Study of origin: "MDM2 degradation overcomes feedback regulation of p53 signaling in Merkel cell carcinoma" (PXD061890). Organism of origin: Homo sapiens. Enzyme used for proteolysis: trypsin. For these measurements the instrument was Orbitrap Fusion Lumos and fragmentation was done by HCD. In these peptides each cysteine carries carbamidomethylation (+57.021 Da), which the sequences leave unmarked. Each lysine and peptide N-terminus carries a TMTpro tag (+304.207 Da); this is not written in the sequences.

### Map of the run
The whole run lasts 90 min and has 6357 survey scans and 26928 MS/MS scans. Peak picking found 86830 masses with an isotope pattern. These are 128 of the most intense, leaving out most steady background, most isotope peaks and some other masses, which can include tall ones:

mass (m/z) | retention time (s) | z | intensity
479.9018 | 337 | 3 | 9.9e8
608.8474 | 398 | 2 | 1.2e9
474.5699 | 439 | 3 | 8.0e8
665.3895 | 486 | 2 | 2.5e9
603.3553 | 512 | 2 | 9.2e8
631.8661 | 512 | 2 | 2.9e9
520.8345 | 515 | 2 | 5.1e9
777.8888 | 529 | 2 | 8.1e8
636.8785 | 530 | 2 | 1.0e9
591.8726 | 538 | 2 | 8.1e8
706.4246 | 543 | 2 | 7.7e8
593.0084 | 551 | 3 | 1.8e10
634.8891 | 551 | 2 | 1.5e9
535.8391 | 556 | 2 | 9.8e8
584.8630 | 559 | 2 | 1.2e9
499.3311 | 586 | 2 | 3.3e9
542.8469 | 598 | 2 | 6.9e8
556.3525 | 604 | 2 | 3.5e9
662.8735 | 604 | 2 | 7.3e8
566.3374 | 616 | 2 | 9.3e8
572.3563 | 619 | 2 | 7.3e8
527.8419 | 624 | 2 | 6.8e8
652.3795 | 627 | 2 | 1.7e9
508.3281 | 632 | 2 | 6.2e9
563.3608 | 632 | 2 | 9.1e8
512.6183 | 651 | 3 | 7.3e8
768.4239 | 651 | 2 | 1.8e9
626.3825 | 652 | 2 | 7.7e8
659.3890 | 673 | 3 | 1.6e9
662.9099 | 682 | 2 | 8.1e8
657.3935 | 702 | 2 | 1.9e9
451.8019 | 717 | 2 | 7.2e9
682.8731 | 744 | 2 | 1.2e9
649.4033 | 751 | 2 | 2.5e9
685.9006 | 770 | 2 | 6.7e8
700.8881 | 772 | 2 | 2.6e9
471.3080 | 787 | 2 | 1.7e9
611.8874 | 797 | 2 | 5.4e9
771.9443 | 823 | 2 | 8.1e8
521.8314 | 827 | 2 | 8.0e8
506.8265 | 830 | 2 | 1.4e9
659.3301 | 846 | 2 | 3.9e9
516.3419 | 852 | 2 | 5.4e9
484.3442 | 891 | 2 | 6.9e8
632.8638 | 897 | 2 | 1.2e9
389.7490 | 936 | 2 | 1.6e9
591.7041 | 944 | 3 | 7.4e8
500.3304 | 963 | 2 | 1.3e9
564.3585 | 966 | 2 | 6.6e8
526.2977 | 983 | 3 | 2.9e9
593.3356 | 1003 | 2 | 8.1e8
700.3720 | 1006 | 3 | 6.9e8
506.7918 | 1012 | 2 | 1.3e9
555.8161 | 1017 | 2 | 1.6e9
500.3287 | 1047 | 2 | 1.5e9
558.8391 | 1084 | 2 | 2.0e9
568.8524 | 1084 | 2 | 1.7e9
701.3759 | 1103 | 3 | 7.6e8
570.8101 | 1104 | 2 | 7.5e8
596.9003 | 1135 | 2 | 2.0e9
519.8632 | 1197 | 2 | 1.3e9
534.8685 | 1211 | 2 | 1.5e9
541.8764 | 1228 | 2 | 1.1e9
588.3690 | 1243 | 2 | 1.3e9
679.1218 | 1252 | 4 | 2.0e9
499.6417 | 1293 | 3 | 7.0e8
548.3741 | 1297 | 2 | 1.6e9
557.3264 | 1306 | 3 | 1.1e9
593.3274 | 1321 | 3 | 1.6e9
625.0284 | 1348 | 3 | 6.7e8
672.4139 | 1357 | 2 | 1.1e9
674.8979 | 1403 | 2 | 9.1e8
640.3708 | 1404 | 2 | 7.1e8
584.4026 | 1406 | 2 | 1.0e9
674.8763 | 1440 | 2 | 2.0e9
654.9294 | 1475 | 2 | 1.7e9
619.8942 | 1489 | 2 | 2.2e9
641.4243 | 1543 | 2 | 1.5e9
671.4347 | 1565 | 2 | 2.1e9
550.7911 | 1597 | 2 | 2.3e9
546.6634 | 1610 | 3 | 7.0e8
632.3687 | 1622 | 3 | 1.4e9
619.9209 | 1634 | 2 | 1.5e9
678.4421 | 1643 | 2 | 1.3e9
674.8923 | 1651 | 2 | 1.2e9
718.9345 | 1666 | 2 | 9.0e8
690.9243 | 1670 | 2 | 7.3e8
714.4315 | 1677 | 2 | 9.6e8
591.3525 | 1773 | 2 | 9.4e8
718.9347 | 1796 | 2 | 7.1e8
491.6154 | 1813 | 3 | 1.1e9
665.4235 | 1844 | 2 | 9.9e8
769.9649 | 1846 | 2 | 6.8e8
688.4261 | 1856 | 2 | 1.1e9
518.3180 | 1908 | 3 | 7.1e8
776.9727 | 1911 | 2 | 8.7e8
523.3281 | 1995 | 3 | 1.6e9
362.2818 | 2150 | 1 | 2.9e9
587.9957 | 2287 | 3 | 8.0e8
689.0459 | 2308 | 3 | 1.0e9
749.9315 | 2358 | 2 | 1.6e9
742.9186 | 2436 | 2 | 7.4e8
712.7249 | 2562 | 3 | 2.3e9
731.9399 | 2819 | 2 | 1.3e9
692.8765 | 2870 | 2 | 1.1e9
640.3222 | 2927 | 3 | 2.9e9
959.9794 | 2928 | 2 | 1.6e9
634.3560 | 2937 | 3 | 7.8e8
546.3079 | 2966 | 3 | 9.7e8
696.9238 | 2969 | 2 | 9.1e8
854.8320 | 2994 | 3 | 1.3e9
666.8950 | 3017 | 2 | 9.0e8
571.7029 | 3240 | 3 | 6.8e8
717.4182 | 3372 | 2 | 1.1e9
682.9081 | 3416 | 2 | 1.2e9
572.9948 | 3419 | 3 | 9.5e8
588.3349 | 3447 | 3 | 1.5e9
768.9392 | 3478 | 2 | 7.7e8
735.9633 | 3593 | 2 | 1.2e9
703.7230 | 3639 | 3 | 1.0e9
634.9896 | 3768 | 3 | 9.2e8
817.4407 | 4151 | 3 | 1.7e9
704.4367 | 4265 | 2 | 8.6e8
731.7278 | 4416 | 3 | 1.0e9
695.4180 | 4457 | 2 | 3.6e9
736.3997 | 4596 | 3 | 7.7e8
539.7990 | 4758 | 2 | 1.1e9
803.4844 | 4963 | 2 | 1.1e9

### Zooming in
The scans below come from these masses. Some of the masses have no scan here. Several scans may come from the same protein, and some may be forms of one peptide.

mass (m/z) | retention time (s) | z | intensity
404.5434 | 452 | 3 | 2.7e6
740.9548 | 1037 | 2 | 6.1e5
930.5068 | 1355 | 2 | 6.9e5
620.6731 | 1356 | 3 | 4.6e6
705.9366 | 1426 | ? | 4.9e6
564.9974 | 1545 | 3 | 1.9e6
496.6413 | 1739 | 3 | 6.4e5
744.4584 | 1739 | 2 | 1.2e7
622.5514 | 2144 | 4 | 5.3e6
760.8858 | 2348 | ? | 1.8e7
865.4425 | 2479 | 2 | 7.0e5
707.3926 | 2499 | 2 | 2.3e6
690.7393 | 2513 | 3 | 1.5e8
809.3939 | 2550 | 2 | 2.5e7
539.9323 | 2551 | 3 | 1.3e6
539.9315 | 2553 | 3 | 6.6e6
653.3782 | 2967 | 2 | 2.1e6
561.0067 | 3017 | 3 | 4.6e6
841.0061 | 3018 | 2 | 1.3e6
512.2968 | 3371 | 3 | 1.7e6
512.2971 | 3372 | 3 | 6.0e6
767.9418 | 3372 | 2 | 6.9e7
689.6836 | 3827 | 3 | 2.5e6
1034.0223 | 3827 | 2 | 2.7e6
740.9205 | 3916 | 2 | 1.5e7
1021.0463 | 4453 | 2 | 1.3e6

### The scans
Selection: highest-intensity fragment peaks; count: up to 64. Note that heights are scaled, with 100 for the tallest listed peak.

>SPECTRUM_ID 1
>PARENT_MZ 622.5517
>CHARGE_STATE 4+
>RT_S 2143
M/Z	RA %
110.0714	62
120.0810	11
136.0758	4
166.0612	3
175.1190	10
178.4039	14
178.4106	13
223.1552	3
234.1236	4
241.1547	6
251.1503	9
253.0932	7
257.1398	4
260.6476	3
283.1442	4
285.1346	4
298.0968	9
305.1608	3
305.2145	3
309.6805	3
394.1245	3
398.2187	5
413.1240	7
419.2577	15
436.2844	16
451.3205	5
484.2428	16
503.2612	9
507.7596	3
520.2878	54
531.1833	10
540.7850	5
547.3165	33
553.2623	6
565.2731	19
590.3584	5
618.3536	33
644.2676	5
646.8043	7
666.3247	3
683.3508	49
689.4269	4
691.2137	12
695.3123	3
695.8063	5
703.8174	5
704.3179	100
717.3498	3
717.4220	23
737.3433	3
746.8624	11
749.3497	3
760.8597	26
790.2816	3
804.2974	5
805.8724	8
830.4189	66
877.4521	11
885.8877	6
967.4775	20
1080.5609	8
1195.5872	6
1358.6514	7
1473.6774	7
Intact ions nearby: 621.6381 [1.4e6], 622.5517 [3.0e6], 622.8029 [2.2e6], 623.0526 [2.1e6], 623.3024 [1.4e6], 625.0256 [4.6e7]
Matched peaks: 175.1190 (y1+) | 520.2878 (y4+) | 260.6476 (y4++) | 683.3508 (y5+) | 830.4189 (y6+) | 967.4775 (y7+) | 484.2428 (y7++) | 1080.5609 (y8+) | 540.7850 (y8++) | 1195.5872 (y9+) | 1358.6514 (y10+) | 1473.6774 (y11+) | 737.3433 (y11++) | 805.8724 (y12++) | 885.8877 (y13++) | 419.2577 (b1+) | 547.3165 (b2+) | 618.3536 (b3+) | 717.4220 (b4+) | 877.4521 (b5+) | 507.7596 (b6++) | 565.2731 (b7++) | 646.8043 (b8++) | 704.3179 (b9++) | 760.8597 (b10++) | 553.2623 (b11+++) | 305.1608 (y2-NH3+) | 503.2612 (y4-NH3+) | 666.3247 (y5-NH3+) | 695.3123 (b9-H2O++) | 695.8063 (b9-NH3++) | 590.3584 (a3+) | 689.4269 (a4+) | 223.1552 (internal-IH-CO) | 251.1503 (internal-IH) | 253.0932 (internal-HD) | 257.1398 (internal-HF-CO) | 285.1346 (internal-HF) | 298.0968 (internal-CH) | 394.1245 (internal-DYD) | 398.2187 (internal-IHF) | 413.1240 (internal-CHD) | 531.1833 (internal-HDYD) | 110.0714 (imm H) | 120.0810 (imm F) | 136.0758 (imm Y) | 305.2145 (whole tag)
First choice: NQAVCHDYDIHFYPTFR - 99%
Protein: Sulfhydryl oxidase 2 (QSOX2, Q6ZRP7)

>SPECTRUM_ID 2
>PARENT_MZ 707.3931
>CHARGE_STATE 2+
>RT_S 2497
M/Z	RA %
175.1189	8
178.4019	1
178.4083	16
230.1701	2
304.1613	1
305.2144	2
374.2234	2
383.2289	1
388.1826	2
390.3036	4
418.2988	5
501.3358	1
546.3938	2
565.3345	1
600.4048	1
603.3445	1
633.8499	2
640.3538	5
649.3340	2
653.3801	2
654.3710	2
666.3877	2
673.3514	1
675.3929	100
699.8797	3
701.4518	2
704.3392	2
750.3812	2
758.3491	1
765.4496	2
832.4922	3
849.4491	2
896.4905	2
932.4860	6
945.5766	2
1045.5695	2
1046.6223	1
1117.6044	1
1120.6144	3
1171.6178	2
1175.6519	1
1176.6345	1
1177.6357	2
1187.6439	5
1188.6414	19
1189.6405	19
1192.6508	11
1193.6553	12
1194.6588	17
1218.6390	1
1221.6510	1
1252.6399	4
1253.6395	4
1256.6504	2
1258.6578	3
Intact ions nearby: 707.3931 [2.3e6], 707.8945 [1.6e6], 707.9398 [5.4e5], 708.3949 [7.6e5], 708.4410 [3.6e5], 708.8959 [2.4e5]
Matched peaks: 175.1189 (y1+) | 304.1613 (y2+) | 649.3340 (y5+) | 750.3812 (y6+) | 849.4491 (y7+) | 418.2988 (b1+) | 565.3345 (b2+) | 765.4496 (b4+) | 896.4905 (b5+) | 388.1826 (y3-NH3+) | 932.4860 (y8-CH4SO+) | 501.3358 (b2-CH4SO+) | 600.4048 (b3-CH4SO+) | 701.4518 (b4-CH4SO+) | 832.4922 (b5-CH4SO+) | 945.5766 (b6-CH4SO+) | 1046.6223 (b7-CH4SO+) | 1221.6510 (b8-H2O+) | 390.3036 (a1+) | 675.3929 (parent-CH4SO++) | 305.2144 (whole tag)
First choice: LM(+15.99)VTMLTER - 90%
Protein: Liprin-alpha-3 (PPFIA3, O75145)

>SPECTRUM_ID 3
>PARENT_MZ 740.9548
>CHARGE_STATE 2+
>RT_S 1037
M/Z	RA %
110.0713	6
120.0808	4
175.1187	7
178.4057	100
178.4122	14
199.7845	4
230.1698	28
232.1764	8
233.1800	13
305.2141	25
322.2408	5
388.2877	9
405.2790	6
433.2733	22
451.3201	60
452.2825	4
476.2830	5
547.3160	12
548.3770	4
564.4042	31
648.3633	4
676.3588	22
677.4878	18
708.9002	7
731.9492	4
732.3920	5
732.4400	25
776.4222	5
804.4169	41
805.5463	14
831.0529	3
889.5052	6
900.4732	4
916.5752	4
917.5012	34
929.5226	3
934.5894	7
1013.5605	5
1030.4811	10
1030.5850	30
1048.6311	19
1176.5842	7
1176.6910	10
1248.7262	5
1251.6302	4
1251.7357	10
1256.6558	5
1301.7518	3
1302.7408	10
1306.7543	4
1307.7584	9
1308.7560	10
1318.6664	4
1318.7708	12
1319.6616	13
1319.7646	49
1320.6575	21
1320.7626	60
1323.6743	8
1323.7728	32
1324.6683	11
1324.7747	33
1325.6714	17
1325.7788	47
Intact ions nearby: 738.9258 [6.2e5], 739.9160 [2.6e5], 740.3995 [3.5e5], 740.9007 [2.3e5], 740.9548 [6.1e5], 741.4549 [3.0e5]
Matched peaks: 451.3201 (y1+) | 564.4042 (y2+) | 677.4878 (y3+) | 805.5463 (y4+) | 934.5894 (y5+) | 1048.6311 (y6+) | 433.2733 (b1+) | 547.3160 (b2+) | 676.3588 (b3+) | 804.4169 (b4+) | 917.5012 (b5+) | 1030.5850 (b6+) | 916.5752 (y5-H2O+) | 900.4732 (b5-NH3+) | 1013.5605 (b6-NH3+) | 405.2790 (a1+) | 648.3633 (a3+) | 776.4222 (a4+) | 889.5052 (a5+) | 731.9492 (parent-H2O++) | 732.4400 (parent-NH3++) | 305.2141 (whole tag)
First choice: QNEQLIK - 60% / QNEQLLK - 40%
Leucine and isoleucine cannot be told apart here.
Protein: Centromere-associated protein E (CENPE, Q02224) (or a close relative)

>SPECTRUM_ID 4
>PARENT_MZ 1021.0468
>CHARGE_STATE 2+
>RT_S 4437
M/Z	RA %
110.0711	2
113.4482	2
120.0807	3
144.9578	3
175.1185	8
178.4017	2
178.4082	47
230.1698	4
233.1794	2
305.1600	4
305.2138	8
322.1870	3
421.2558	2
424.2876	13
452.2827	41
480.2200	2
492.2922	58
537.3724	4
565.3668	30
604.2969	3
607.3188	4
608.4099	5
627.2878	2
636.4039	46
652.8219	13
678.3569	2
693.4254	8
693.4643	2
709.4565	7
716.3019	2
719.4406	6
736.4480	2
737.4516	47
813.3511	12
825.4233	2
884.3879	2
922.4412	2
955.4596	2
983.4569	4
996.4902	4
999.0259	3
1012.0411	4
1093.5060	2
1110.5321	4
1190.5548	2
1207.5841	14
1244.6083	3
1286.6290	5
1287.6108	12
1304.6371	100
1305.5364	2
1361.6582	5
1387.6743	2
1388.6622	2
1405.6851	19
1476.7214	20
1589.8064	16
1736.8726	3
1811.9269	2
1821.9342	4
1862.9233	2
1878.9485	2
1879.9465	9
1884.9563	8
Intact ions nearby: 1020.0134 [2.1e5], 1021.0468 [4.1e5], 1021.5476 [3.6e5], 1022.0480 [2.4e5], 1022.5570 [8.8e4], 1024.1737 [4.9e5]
Matched peaks: 175.1185 (y1+) | 322.1870 (y2+) | 421.2558 (y3+) | 492.2922 (y4+) | 607.3188 (y5+) | 678.3569 (y6+) | 825.4233 (y7+) | 996.4902 (y9+) | 1110.5321 (y10+) | 1207.5841 (y11+) | 604.2969 (y11++) | 1304.6371 (y12+) | 652.8219 (y12++) | 1405.6851 (y13+) | 1476.7214 (y14+) | 1589.8064 (y15+) | 452.2827 (b1+) | 565.3668 (b2+) | 636.4039 (b3+) | 737.4516 (b4+) | 305.1600 (y2-NH3+) | 922.4412 (y8-NH3+) | 1093.5060 (y10-NH3+) | 1190.5548 (y11-NH3+) | 1286.6290 (y12-H2O+) | 1287.6108 (y12-NH3+) | 1387.6743 (y13-H2O+) | 1388.6622 (y13-NH3+) | 719.4406 (b4-H2O+) | 424.2876 (a1+) | 537.3724 (a2+) | 608.4099 (a3+) | 709.4565 (a4+) | 1012.0411 (parent-H2O++) | 480.2200 (internal-PPNGN) | 627.2878 (internal-PPNGNF) | 120.0807 (imm F) | 305.2138 (whole tag)
First choice: FLATPPNGNFADAVFR - 99%
Protein: DnaJ homolog subfamily C member 13 (DNAJC13, O75165)

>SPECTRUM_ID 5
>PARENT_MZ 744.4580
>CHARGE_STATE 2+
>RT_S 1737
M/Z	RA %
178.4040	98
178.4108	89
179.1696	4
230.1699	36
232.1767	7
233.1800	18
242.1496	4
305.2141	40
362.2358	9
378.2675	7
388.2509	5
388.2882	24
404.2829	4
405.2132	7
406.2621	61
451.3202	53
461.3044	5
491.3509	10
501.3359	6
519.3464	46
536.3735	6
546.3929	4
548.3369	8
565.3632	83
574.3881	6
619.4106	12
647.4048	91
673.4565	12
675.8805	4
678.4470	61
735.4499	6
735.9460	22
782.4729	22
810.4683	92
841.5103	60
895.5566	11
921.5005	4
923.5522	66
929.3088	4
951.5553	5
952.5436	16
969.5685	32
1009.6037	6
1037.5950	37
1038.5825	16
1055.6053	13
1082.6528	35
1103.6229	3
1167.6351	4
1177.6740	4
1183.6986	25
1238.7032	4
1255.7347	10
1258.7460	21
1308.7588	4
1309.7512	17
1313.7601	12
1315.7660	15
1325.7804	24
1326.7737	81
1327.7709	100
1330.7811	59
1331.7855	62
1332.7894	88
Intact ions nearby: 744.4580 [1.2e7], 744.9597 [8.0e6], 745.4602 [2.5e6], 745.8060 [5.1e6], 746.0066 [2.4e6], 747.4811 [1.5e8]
Matched peaks: 451.3202 (y1+) | 565.3632 (y2+) | 678.4470 (y3+) | 841.5103 (y4+) | 969.5685 (y5+) | 1082.6528 (y6+) | 406.2621 (b1+) | 519.3464 (b2+) | 647.4048 (b3+) | 810.4683 (b4+) | 923.5522 (b5+) | 1037.5950 (b6+) | 548.3369 (y2-NH3+) | 952.5436 (y5-NH3+) | 501.3359 (b2-H2O+) | 378.2675 (a1+) | 491.3509 (a2+) | 619.4106 (a3+) | 782.4729 (a4+) | 895.5566 (a5+) | 1009.6037 (a6+) | 735.4499 (parent-H2O++) | 735.9460 (parent-NH3++) | 242.1496 (internal-LQ) | 405.2132 (internal-LQY) | 305.2141 (whole tag)
First choice: TLQYLNK - 99%
Protein: Microtubule-associated protein 1B (MAP1B, P46821)

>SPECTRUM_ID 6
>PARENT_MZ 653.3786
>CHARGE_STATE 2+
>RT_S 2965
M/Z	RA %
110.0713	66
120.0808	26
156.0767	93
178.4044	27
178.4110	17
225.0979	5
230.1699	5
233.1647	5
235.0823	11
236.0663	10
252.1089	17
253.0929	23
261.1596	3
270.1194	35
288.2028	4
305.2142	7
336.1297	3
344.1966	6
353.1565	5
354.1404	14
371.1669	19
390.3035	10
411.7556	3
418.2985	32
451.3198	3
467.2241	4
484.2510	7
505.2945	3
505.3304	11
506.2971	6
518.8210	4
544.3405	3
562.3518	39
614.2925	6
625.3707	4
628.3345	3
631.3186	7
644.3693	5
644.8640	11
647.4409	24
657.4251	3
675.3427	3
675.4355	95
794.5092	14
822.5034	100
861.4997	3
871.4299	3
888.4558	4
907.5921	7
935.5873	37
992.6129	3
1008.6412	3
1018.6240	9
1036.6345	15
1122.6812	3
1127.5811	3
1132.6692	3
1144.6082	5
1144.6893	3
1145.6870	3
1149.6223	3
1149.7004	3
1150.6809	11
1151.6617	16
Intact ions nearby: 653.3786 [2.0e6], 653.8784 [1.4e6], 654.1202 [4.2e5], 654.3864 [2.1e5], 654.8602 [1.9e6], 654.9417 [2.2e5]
Matched peaks: 156.0767 (y1+) | 270.1194 (y2+) | 371.1669 (y3+) | 484.2510 (y4+) | 631.3186 (y5+) | 888.4558 (y8+) | 418.2985 (b1+) | 505.3304 (b2+) | 562.3518 (b3+) | 675.4355 (b4+) | 822.5034 (b5+) | 935.5873 (b6+) | 1036.6345 (b7+) | 1150.6809 (b8+) | 252.1089 (y2-H2O+) | 253.0929 (y2-NH3+) | 353.1565 (y3-H2O+) | 354.1404 (y3-NH3+) | 467.2241 (y4-NH3+) | 614.2925 (y5-NH3+) | 871.4299 (y8-NH3+) | 544.3405 (b3-H2O+) | 657.4251 (b4-H2O+) | 1018.6240 (b7-H2O+) | 1132.6692 (b8-H2O+) | 390.3035 (a1+) | 647.4409 (a4+) | 794.5092 (a5+) | 907.5921 (a6+) | 1008.6412 (a7+) | 1122.6812 (a8+) | 644.3693 (parent-H2O++) | 644.8640 (parent-NH3++) | 233.1647 (internal-IF-CO) | 261.1596 (internal-IF) | 110.0713 (imm H) | 120.0808 (imm F) | 305.2142 (whole tag)
First choice: ISGIFLTNH - 99%
Protein: Sulfhydryl oxidase 2 (QSOX2, Q6ZRP7)

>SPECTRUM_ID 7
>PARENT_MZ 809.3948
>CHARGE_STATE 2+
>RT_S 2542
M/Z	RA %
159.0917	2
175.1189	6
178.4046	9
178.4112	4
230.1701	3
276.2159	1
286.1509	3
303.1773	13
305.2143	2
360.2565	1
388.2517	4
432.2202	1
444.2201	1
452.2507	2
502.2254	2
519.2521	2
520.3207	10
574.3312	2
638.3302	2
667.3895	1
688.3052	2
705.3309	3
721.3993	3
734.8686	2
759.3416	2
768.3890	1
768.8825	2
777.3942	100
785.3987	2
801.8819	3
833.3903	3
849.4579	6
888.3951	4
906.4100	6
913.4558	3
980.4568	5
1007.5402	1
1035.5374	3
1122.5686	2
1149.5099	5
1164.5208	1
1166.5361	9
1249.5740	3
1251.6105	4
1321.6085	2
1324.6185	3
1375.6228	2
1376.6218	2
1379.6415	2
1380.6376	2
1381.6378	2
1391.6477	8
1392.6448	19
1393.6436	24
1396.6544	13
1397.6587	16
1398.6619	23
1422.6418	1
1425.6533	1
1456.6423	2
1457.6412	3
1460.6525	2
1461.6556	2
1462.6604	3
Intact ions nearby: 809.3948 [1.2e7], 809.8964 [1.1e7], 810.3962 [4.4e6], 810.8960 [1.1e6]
Matched peaks: 175.1189 (y1+) | 303.1773 (y2+) | 432.2202 (y3+) | 519.2521 (y4+) | 705.3309 (y5+) | 833.3903 (y6+) | 980.4568 (y7+) | 1166.5361 (y8+) | 452.2507 (b1+) | 638.3302 (b2+) | 785.3987 (b3+) | 913.4558 (b4+) | 286.1509 (y2-NH3+) | 502.2254 (y4-NH3+) | 688.3052 (y5-NH3+) | 1149.5099 (y8-NH3+) | 574.3312 (b2-CH4SO+) | 721.3993 (b3-CH4SO+) | 849.4579 (b4-CH4SO+) | 1035.5374 (b5-CH4SO+) | 1122.5686 (b6-CH4SO+) | 1251.6105 (b7-CH4SO+) | 1425.6533 (b8-H2O+) | 777.3942 (parent-CH4SO++) | 159.0917 (imm W) | 305.2143 (whole tag)
First choice: M(+15.99)WFQWSEQR - 99%
Protein: Surfeit locus protein 4 (SURF4, O15260)

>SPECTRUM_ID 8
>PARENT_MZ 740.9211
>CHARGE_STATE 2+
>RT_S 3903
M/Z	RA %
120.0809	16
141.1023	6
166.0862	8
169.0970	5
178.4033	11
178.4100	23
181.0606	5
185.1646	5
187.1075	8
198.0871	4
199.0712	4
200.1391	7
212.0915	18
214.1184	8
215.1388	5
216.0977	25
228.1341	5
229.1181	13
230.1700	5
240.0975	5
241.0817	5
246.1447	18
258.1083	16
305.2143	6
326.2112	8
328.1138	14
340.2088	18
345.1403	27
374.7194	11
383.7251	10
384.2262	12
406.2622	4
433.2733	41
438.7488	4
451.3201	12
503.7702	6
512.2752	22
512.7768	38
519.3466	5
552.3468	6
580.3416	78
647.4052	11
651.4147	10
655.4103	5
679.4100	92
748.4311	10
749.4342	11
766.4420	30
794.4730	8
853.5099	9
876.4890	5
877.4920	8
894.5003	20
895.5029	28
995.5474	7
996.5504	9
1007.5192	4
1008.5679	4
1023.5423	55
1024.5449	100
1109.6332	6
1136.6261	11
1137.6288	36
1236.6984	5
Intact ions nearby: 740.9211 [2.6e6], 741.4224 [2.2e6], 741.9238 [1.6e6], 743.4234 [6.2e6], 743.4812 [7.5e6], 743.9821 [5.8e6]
Matched peaks: 246.1447 (y2+) | 433.2733 (b1+) | 580.3416 (b2+) | 679.4100 (b3+) | 766.4420 (b4+) | 894.5003 (b5+) | 1023.5423 (b6+) | 1136.6261 (b7+) | 228.1341 (y2-H2O+) | 229.1181 (y2-NH3+) | 748.4311 (b4-H2O+) | 876.4890 (b5-H2O+) | 552.3468 (a2+) | 651.4147 (a3+) | 995.5474 (a6+) | 345.1403 (internal-SQE) | 120.0809 (imm F) | 305.2143 (whole tag)
First choice: QFVSQELVNL - 99%
Protein: Alpha/beta hydrolase domain-containing protein 17B (ABHD17B, Q5VST6)

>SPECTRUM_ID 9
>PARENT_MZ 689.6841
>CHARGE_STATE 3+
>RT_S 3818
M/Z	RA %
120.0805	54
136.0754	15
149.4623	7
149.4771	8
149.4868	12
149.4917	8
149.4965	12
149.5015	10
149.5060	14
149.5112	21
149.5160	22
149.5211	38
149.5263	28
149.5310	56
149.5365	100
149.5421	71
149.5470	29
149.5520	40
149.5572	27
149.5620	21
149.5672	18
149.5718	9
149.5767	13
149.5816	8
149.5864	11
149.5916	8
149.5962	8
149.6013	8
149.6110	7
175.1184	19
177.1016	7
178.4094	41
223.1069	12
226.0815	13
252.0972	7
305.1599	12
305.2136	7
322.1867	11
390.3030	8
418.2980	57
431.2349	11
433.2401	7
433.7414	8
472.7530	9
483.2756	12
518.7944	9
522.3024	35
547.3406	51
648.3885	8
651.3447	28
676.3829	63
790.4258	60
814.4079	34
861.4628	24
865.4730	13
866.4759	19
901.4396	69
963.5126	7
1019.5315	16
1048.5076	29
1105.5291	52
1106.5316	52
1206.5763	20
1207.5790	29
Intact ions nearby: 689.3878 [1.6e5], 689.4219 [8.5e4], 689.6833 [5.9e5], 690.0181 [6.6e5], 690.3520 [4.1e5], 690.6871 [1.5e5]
Matched peaks: 175.1184 (y1+) | 322.1867 (y2+) | 522.3024 (y4+) | 651.3447 (y5+) | 814.4079 (y6+) | 901.4396 (y7+) | 1048.5076 (y8+) | 1105.5291 (y9+) | 1206.5763 (y10+) | 418.2980 (b1+) | 547.3406 (b2+) | 676.3829 (b3+) | 790.4258 (b4+) | 861.4628 (b5+) | 1019.5315 (b7+) | 305.1599 (y2-NH3+) | 390.3030 (a1+) | 648.3885 (a3+) | 120.0805 (imm F) | 136.0754 (imm Y) | 305.2136 (whole tag) | 1106.5316 (y9+ 13C) | 1207.5790 (y10+ 13C)
First choice: IEENATGFSYESLFR - 99%
Protein: MIT domain-containing protein 1 (MITD1, Q8WV92)

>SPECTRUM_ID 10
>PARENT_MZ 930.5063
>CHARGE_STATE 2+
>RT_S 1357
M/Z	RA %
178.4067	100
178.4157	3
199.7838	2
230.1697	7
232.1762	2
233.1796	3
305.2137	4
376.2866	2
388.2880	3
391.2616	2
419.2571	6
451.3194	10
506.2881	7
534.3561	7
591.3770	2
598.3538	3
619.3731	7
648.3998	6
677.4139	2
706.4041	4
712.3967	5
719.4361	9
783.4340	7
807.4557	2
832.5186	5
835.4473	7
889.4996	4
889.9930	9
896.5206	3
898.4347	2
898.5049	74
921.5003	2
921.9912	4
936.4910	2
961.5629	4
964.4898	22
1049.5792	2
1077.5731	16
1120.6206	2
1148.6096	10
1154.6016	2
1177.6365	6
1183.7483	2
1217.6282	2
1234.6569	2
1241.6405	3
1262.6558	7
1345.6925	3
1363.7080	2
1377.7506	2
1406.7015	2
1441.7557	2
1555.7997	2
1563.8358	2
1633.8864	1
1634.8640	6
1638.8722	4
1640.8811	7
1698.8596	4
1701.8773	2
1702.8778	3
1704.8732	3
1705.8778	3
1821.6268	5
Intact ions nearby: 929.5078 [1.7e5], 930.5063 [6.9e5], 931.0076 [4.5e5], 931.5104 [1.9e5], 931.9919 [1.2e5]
Matched peaks: 451.3194 (y1+) | 598.3538 (y2+) | 712.3967 (y3+) | 783.4340 (y4+) | 896.5206 (y5+) | 1154.6016 (y7+) | 1241.6405 (y8+) | 1441.7557 (y10+) | 419.2571 (b1+) | 506.2881 (b2+) | 619.3731 (b3+) | 706.4041 (b4+) | 835.4473 (b5+) | 964.4898 (b6+) | 1077.5731 (b7+) | 1148.6096 (b8+) | 1262.6558 (b9+) | 534.3561 (y2-CH4SO+) | 648.3998 (y3-CH4SO+) | 719.4361 (y4-CH4SO+) | 832.5186 (y5-CH4SO+) | 961.5629 (y6-CH4SO+) | 1177.6365 (y8-CH4SO+) | 1377.7506 (y10-CH4SO+) | 1345.6925 (b10-CH4SO+) | 391.2616 (a1+) | 591.3770 (a3+) | 807.4557 (a5+) | 936.4910 (a6+) | 1049.5792 (a7+) | 1120.6206 (a8+) | 1234.6569 (a9+) | 898.5049 (parent-CH4SO++) | 921.5003 (parent-H2O++) | 921.9912 (parent-NH3++) | 305.2137 (whole tag)
First choice: NSLSEEIANM(+15.99)K - 99%
Protein: Liprin-alpha-3 (PPFIA3, O75145)

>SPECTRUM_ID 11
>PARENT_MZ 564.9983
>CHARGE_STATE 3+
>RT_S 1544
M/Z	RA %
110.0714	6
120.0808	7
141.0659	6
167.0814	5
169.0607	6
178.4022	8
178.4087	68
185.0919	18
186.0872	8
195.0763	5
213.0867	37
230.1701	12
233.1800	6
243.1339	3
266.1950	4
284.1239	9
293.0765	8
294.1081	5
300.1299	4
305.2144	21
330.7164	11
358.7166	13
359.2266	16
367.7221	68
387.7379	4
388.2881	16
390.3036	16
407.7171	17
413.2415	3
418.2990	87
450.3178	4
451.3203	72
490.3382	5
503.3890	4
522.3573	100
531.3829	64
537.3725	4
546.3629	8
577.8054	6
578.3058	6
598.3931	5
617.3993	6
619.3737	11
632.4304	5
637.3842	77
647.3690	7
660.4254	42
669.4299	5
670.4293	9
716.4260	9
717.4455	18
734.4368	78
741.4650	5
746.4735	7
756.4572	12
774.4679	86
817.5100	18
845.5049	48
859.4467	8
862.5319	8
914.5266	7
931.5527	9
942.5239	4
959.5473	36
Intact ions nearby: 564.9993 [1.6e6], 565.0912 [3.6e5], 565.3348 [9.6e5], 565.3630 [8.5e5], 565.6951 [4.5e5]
Matched peaks: 451.3203 (y1+) | 522.3573 (y2+) | 637.3842 (y3+) | 734.4368 (y4+) | 367.7221 (y4++) | 418.2990 (b1+) | 531.3829 (b2+) | 660.4254 (b3+) | 717.4455 (b4+) | 774.4679 (b5+) | 845.5049 (b6+) | 959.5473 (b7+) | 619.3737 (y3-H2O+) | 716.4260 (y4-H2O+) | 358.7166 (y4-H2O++) | 756.4572 (b5-H2O+) | 942.5239 (b7-NH3+) | 390.3036 (a1+) | 503.3890 (a2+) | 632.4304 (a3+) | 746.4735 (a5+) | 817.5100 (a6+) | 931.5527 (a7+) | 185.0919 (internal-PD-CO) | 186.0872 (internal-AN) | 213.0867 (internal-PD) | 243.1339 (internal-LE) | 284.1239 (internal-PDA) | 300.1299 (internal-GGAN) | 305.2144 (whole tag)
First choice: LLEGGANPDAK - 99%
Protein: 26S proteasome non-ATPase regulatory subunit 10 (PSMD10, O75832)

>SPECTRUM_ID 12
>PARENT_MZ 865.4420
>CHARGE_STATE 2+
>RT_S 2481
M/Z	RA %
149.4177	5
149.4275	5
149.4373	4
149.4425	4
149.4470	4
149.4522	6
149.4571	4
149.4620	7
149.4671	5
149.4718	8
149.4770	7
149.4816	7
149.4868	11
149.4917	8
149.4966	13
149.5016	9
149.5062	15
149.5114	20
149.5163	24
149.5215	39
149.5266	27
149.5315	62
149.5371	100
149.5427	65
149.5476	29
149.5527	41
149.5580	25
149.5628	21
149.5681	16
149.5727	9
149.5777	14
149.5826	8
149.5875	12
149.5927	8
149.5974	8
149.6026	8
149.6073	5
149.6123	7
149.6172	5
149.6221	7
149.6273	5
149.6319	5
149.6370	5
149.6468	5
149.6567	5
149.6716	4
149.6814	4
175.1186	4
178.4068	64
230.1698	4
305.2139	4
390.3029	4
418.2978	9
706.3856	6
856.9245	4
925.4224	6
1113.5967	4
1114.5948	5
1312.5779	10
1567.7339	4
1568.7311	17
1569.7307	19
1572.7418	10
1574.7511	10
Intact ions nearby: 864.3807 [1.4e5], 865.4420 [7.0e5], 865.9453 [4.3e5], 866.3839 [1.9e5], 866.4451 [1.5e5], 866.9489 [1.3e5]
Matched peaks: 175.1186 (y1+) | 925.4224 (y7+) | 1312.5779 (y10+) | 418.2978 (b1+) | 706.3856 (b3+) | 390.3029 (a1+) | 856.9245 (parent-NH3++) | 305.2139 (whole tag)
First choice: ICQVNNFFNNR - 90%
Protein: Centromere-associated protein E (CENPE, Q02224)

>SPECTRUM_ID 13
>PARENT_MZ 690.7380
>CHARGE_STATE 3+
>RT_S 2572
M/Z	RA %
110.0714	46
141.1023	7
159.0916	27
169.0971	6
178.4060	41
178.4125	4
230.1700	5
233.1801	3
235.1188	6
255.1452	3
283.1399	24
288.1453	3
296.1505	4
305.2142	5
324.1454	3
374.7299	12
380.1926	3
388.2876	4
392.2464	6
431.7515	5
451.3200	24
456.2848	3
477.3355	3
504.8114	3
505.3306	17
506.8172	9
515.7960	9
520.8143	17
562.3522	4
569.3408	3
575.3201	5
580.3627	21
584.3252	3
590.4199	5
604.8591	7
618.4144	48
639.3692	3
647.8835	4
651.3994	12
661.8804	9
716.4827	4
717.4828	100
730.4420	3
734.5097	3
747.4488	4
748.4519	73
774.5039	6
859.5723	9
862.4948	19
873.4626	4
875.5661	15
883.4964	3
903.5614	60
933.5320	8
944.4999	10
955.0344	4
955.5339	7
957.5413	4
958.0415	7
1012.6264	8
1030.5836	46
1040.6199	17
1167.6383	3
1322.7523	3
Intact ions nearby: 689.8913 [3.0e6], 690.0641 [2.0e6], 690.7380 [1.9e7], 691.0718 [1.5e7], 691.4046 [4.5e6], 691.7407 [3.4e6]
Matched peaks: 451.3200 (y1+) | 580.3627 (y2+) | 651.3994 (y3+) | 748.4519 (y4+) | 374.7299 (y4++) | 862.4948 (y5+) | 431.7515 (y5++) | 933.5320 (y6+) | 1030.5836 (y7+) | 515.7960 (y7++) | 1167.6383 (y8+) | 584.3252 (y8++) | 392.2464 (b1+) | 505.3306 (b2+) | 618.4144 (b3+) | 717.4828 (b4+) | 903.5614 (b5+) | 1040.6199 (b6+) | 520.8143 (b6++) | 569.3408 (b7++) | 604.8591 (b8++) | 1322.7523 (b9+) | 661.8804 (b9++) | 562.3522 (y2-H2O+) | 730.4420 (y4-H2O+) | 575.3201 (y8-H2O++) | 477.3355 (a2+) | 590.4199 (a3+) | 875.5661 (a5+) | 1012.6264 (a6+) | 141.1023 (internal-PA-CO) | 169.0971 (internal-PA) | 235.1188 (internal-HP) | 283.1399 (internal-PAN) | 296.1505 (internal-WH-CO) | 324.1454 (internal-WH) | 380.1926 (internal-PANP) | 110.0714 (imm H) | 159.0916 (imm W) | 305.2142 (whole tag)
First choice: SLIVWHPANPAEK - 99%
Protein: Microtubule-associated protein 1B (MAP1B, P46821)

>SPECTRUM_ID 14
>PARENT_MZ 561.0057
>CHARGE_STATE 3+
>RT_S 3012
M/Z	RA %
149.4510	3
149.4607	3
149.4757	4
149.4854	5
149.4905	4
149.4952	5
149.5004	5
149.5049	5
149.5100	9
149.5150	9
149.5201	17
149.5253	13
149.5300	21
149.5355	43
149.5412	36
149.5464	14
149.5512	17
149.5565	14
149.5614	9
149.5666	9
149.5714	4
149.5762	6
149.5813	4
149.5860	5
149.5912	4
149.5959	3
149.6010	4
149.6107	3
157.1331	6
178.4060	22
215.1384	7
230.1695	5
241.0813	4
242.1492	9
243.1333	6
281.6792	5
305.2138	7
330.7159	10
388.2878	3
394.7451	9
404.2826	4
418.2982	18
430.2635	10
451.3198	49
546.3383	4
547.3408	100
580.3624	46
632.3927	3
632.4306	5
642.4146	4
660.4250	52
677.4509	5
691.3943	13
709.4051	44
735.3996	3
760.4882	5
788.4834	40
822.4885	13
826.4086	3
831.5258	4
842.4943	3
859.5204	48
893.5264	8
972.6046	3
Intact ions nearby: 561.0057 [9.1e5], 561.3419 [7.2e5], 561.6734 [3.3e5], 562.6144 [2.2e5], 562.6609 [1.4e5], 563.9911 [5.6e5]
Matched peaks: 451.3198 (y1+) | 580.3624 (y2+) | 709.4051 (y3+) | 822.4885 (y4+) | 893.5264 (y5+) | 418.2982 (b1+) | 547.3408 (b2+) | 660.4250 (b3+) | 788.4834 (b4+) | 859.5204 (b5+) | 972.6046 (b6+) | 281.6792 (y2-H2O++) | 691.3943 (y3-H2O+) | 642.4146 (b3-H2O+) | 842.4943 (b5-NH3+) | 632.4306 (a3+) | 760.4882 (a4+) | 831.5258 (a5+) | 215.1384 (internal-EL-CO) | 242.1492 (internal-LQ) | 243.1333 (internal-EL) | 305.2138 (whole tag)
First choice: LELQALEEK - 99%
Protein: Protein FAM184B (FAM184B, Q9ULE4)

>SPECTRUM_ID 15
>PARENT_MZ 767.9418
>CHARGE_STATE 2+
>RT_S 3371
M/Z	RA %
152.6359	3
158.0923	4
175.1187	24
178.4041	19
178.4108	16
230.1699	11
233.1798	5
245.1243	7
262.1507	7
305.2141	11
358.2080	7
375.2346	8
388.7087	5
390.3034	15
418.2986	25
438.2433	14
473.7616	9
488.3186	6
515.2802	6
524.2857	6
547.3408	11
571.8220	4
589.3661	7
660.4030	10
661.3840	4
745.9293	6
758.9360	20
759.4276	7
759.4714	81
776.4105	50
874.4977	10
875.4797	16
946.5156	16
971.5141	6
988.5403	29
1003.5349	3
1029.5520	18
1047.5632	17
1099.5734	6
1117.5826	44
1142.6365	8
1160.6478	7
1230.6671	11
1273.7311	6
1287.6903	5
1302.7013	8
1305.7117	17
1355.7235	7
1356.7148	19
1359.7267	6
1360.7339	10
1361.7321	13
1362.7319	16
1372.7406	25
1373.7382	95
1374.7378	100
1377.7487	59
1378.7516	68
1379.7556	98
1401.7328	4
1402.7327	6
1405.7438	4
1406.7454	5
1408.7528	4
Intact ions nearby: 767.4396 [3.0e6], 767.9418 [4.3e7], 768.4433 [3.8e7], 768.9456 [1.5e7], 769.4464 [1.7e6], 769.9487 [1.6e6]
Matched peaks: 175.1187 (y1+) | 262.1507 (y2+) | 375.2346 (y3+) | 488.3186 (y4+) | 589.3661 (y5+) | 660.4030 (y6+) | 759.4714 (y7+) | 874.4977 (y8+) | 988.5403 (y9+) | 1117.5826 (y10+) | 418.2986 (b1+) | 547.3408 (b2+) | 661.3840 (b3+) | 776.4105 (b4+) | 875.4797 (b5+) | 946.5156 (b6+) | 1047.5632 (b7+) | 1160.6478 (b8+) | 1273.7311 (b9+) | 158.0923 (y1-NH3+) | 245.1243 (y2-NH3+) | 358.2080 (y3-NH3+) | 971.5141 (y9-NH3+) | 1099.5734 (y10-H2O+) | 1029.5520 (b7-H2O+) | 1142.6365 (b8-H2O+) | 390.3034 (a1+) | 758.9360 (parent-H2O++) | 759.4276 (parent-NH3++) | 305.2141 (whole tag)
First choice: IENDVATILSR - 99%
Protein: Actin-binding protein WASF1 (WASF1, Q92558)

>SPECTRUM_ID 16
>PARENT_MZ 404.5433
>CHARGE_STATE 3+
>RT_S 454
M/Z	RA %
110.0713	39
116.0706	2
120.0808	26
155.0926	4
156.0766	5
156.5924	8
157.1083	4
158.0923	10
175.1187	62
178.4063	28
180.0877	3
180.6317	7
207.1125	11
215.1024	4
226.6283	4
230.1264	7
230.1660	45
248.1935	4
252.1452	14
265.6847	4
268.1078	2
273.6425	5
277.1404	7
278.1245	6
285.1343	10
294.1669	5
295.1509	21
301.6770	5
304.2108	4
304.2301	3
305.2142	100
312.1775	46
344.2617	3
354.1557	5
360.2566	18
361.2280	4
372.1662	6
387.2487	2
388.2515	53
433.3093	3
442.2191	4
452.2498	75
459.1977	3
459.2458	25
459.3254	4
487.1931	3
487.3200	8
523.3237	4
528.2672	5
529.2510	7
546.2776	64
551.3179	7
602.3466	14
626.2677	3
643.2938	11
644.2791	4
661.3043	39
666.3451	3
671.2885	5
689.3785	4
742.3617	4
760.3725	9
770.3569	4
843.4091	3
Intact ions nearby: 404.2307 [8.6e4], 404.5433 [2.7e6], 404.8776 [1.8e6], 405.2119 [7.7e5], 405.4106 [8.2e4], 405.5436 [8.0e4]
Matched peaks: 175.1187 (y1+) | 312.1775 (y2+) | 156.5924 (y2++) | 459.2458 (y3+) | 230.1264 (y3++) | 546.2776 (y4+) | 273.6425 (y4++) | 661.3043 (y5+) | 760.3725 (y6+) | 452.2498 (b1+) | 551.3179 (b2+) | 666.3451 (b3+) | 157.1083 (y1-H2O+) | 158.0923 (y1-NH3+) | 294.1669 (y2-H2O+) | 295.1509 (y2-NH3+) | 442.2191 (y3-NH3+) | 528.2672 (y4-H2O+) | 529.2510 (y4-NH3+) | 643.2938 (y5-H2O+) | 644.2791 (y5-NH3+) | 742.3617 (y6-H2O+) | 487.3200 (b2-CH4SO+) | 602.3466 (b3-CH4SO+) | 689.3785 (b4-CH4SO+) | 523.3237 (a2+) | 215.1024 (internal-VD) | 285.1343 (internal-FH) | 354.1557 (internal-SFH-H2O) | 372.1662 (internal-SFH) | 487.1931 (internal-DSFH) | 110.0713 (imm H) | 120.0808 (imm F) | 305.2142 (whole tag)
First choice: M(+15.99)VDSFHR - 99%
Protein: Liprin-alpha-3 (PPFIA3, O75145) (or a close relative)

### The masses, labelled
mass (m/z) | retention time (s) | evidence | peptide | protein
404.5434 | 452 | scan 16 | M(+15.99)VDSFHR | PPFIA3 (or a close relative)
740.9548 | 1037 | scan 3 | QNEQLIK (I or L uncertain) | CENPE (or a close relative)
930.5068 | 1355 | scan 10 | NSLSEEIANM(+15.99)K | PPFIA3
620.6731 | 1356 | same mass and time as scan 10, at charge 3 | NSLSEEIANM(+15.99)K | PPFIA3
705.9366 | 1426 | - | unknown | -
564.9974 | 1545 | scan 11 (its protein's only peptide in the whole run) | LLEGGANPDAK | PSMD10 (rests on one peptide)
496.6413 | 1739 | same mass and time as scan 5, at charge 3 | TLQYLNK | MAP1B
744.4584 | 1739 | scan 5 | TLQYLNK | MAP1B
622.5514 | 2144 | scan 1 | NQAVCHDYDIHFYPTFR | QSOX2
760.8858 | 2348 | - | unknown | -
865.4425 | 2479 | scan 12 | ICQVNNFFNNR | CENPE
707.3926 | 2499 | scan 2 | LM(+15.99)VTMLTER | PPFIA3
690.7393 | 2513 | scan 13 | SLIVWHPANPAEK | MAP1B
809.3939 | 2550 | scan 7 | M(+15.99)WFQWSEQR | SURF4
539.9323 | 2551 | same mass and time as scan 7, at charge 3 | M(+15.99)WFQWSEQR | SURF4
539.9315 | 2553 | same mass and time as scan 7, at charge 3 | M(+15.99)WFQWSEQR | SURF4
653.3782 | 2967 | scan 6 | ISGIFLTNH | QSOX2
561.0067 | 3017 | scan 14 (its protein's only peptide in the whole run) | LELQALEEK | FAM184B (rests on one peptide)
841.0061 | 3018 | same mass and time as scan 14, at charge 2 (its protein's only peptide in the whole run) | LELQALEEK | FAM184B (rests on one peptide)
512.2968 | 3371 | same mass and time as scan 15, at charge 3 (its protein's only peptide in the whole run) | IENDVATILSR | WASF1 (rests on one peptide)
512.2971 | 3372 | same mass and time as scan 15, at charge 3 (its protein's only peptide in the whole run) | IENDVATILSR | WASF1 (rests on one peptide)
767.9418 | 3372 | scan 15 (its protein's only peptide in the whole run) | IENDVATILSR | WASF1 (rests on one peptide)
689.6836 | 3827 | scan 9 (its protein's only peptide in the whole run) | IEENATGFSYESLFR | MITD1 (rests on one peptide)
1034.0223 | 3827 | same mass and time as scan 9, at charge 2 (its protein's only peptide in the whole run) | IEENATGFSYESLFR | MITD1 (rests on one peptide)
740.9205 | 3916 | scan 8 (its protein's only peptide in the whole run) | QFVSQELVNL | ABHD17B (rests on one peptide)
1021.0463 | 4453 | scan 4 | FLATPPNGNFADAVFR | DNAJC13

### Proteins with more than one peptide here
- Scans 1 and 6: 2 peptides of Sulfhydryl oxidase 2 (QSOX2, Q6ZRP7). These scans cover residues 127-143 and 404-412 of its 698 residues.
- Scans 2, 10 and 16: 3 peptides of Liprin-alpha-3 (PPFIA3, O75145). These scans cover residues 31-39, 460-470 and 998-1004 of its 1194 residues. 1 of the peptides could also come from a close relative.
- Scans 3 and 12: 2 peptides of Centromere-associated protein E (CENPE, Q02224). These scans cover residues 2296-2306 and 2562-2568 of its 2701 residues. 1 of the peptides could also come from a close relative.
- Scans 5 and 13: 2 peptides of Microtubule-associated protein 1B (MAP1B, P46821). These scans cover residues 384-390 and 471-483 of its 2468 residues.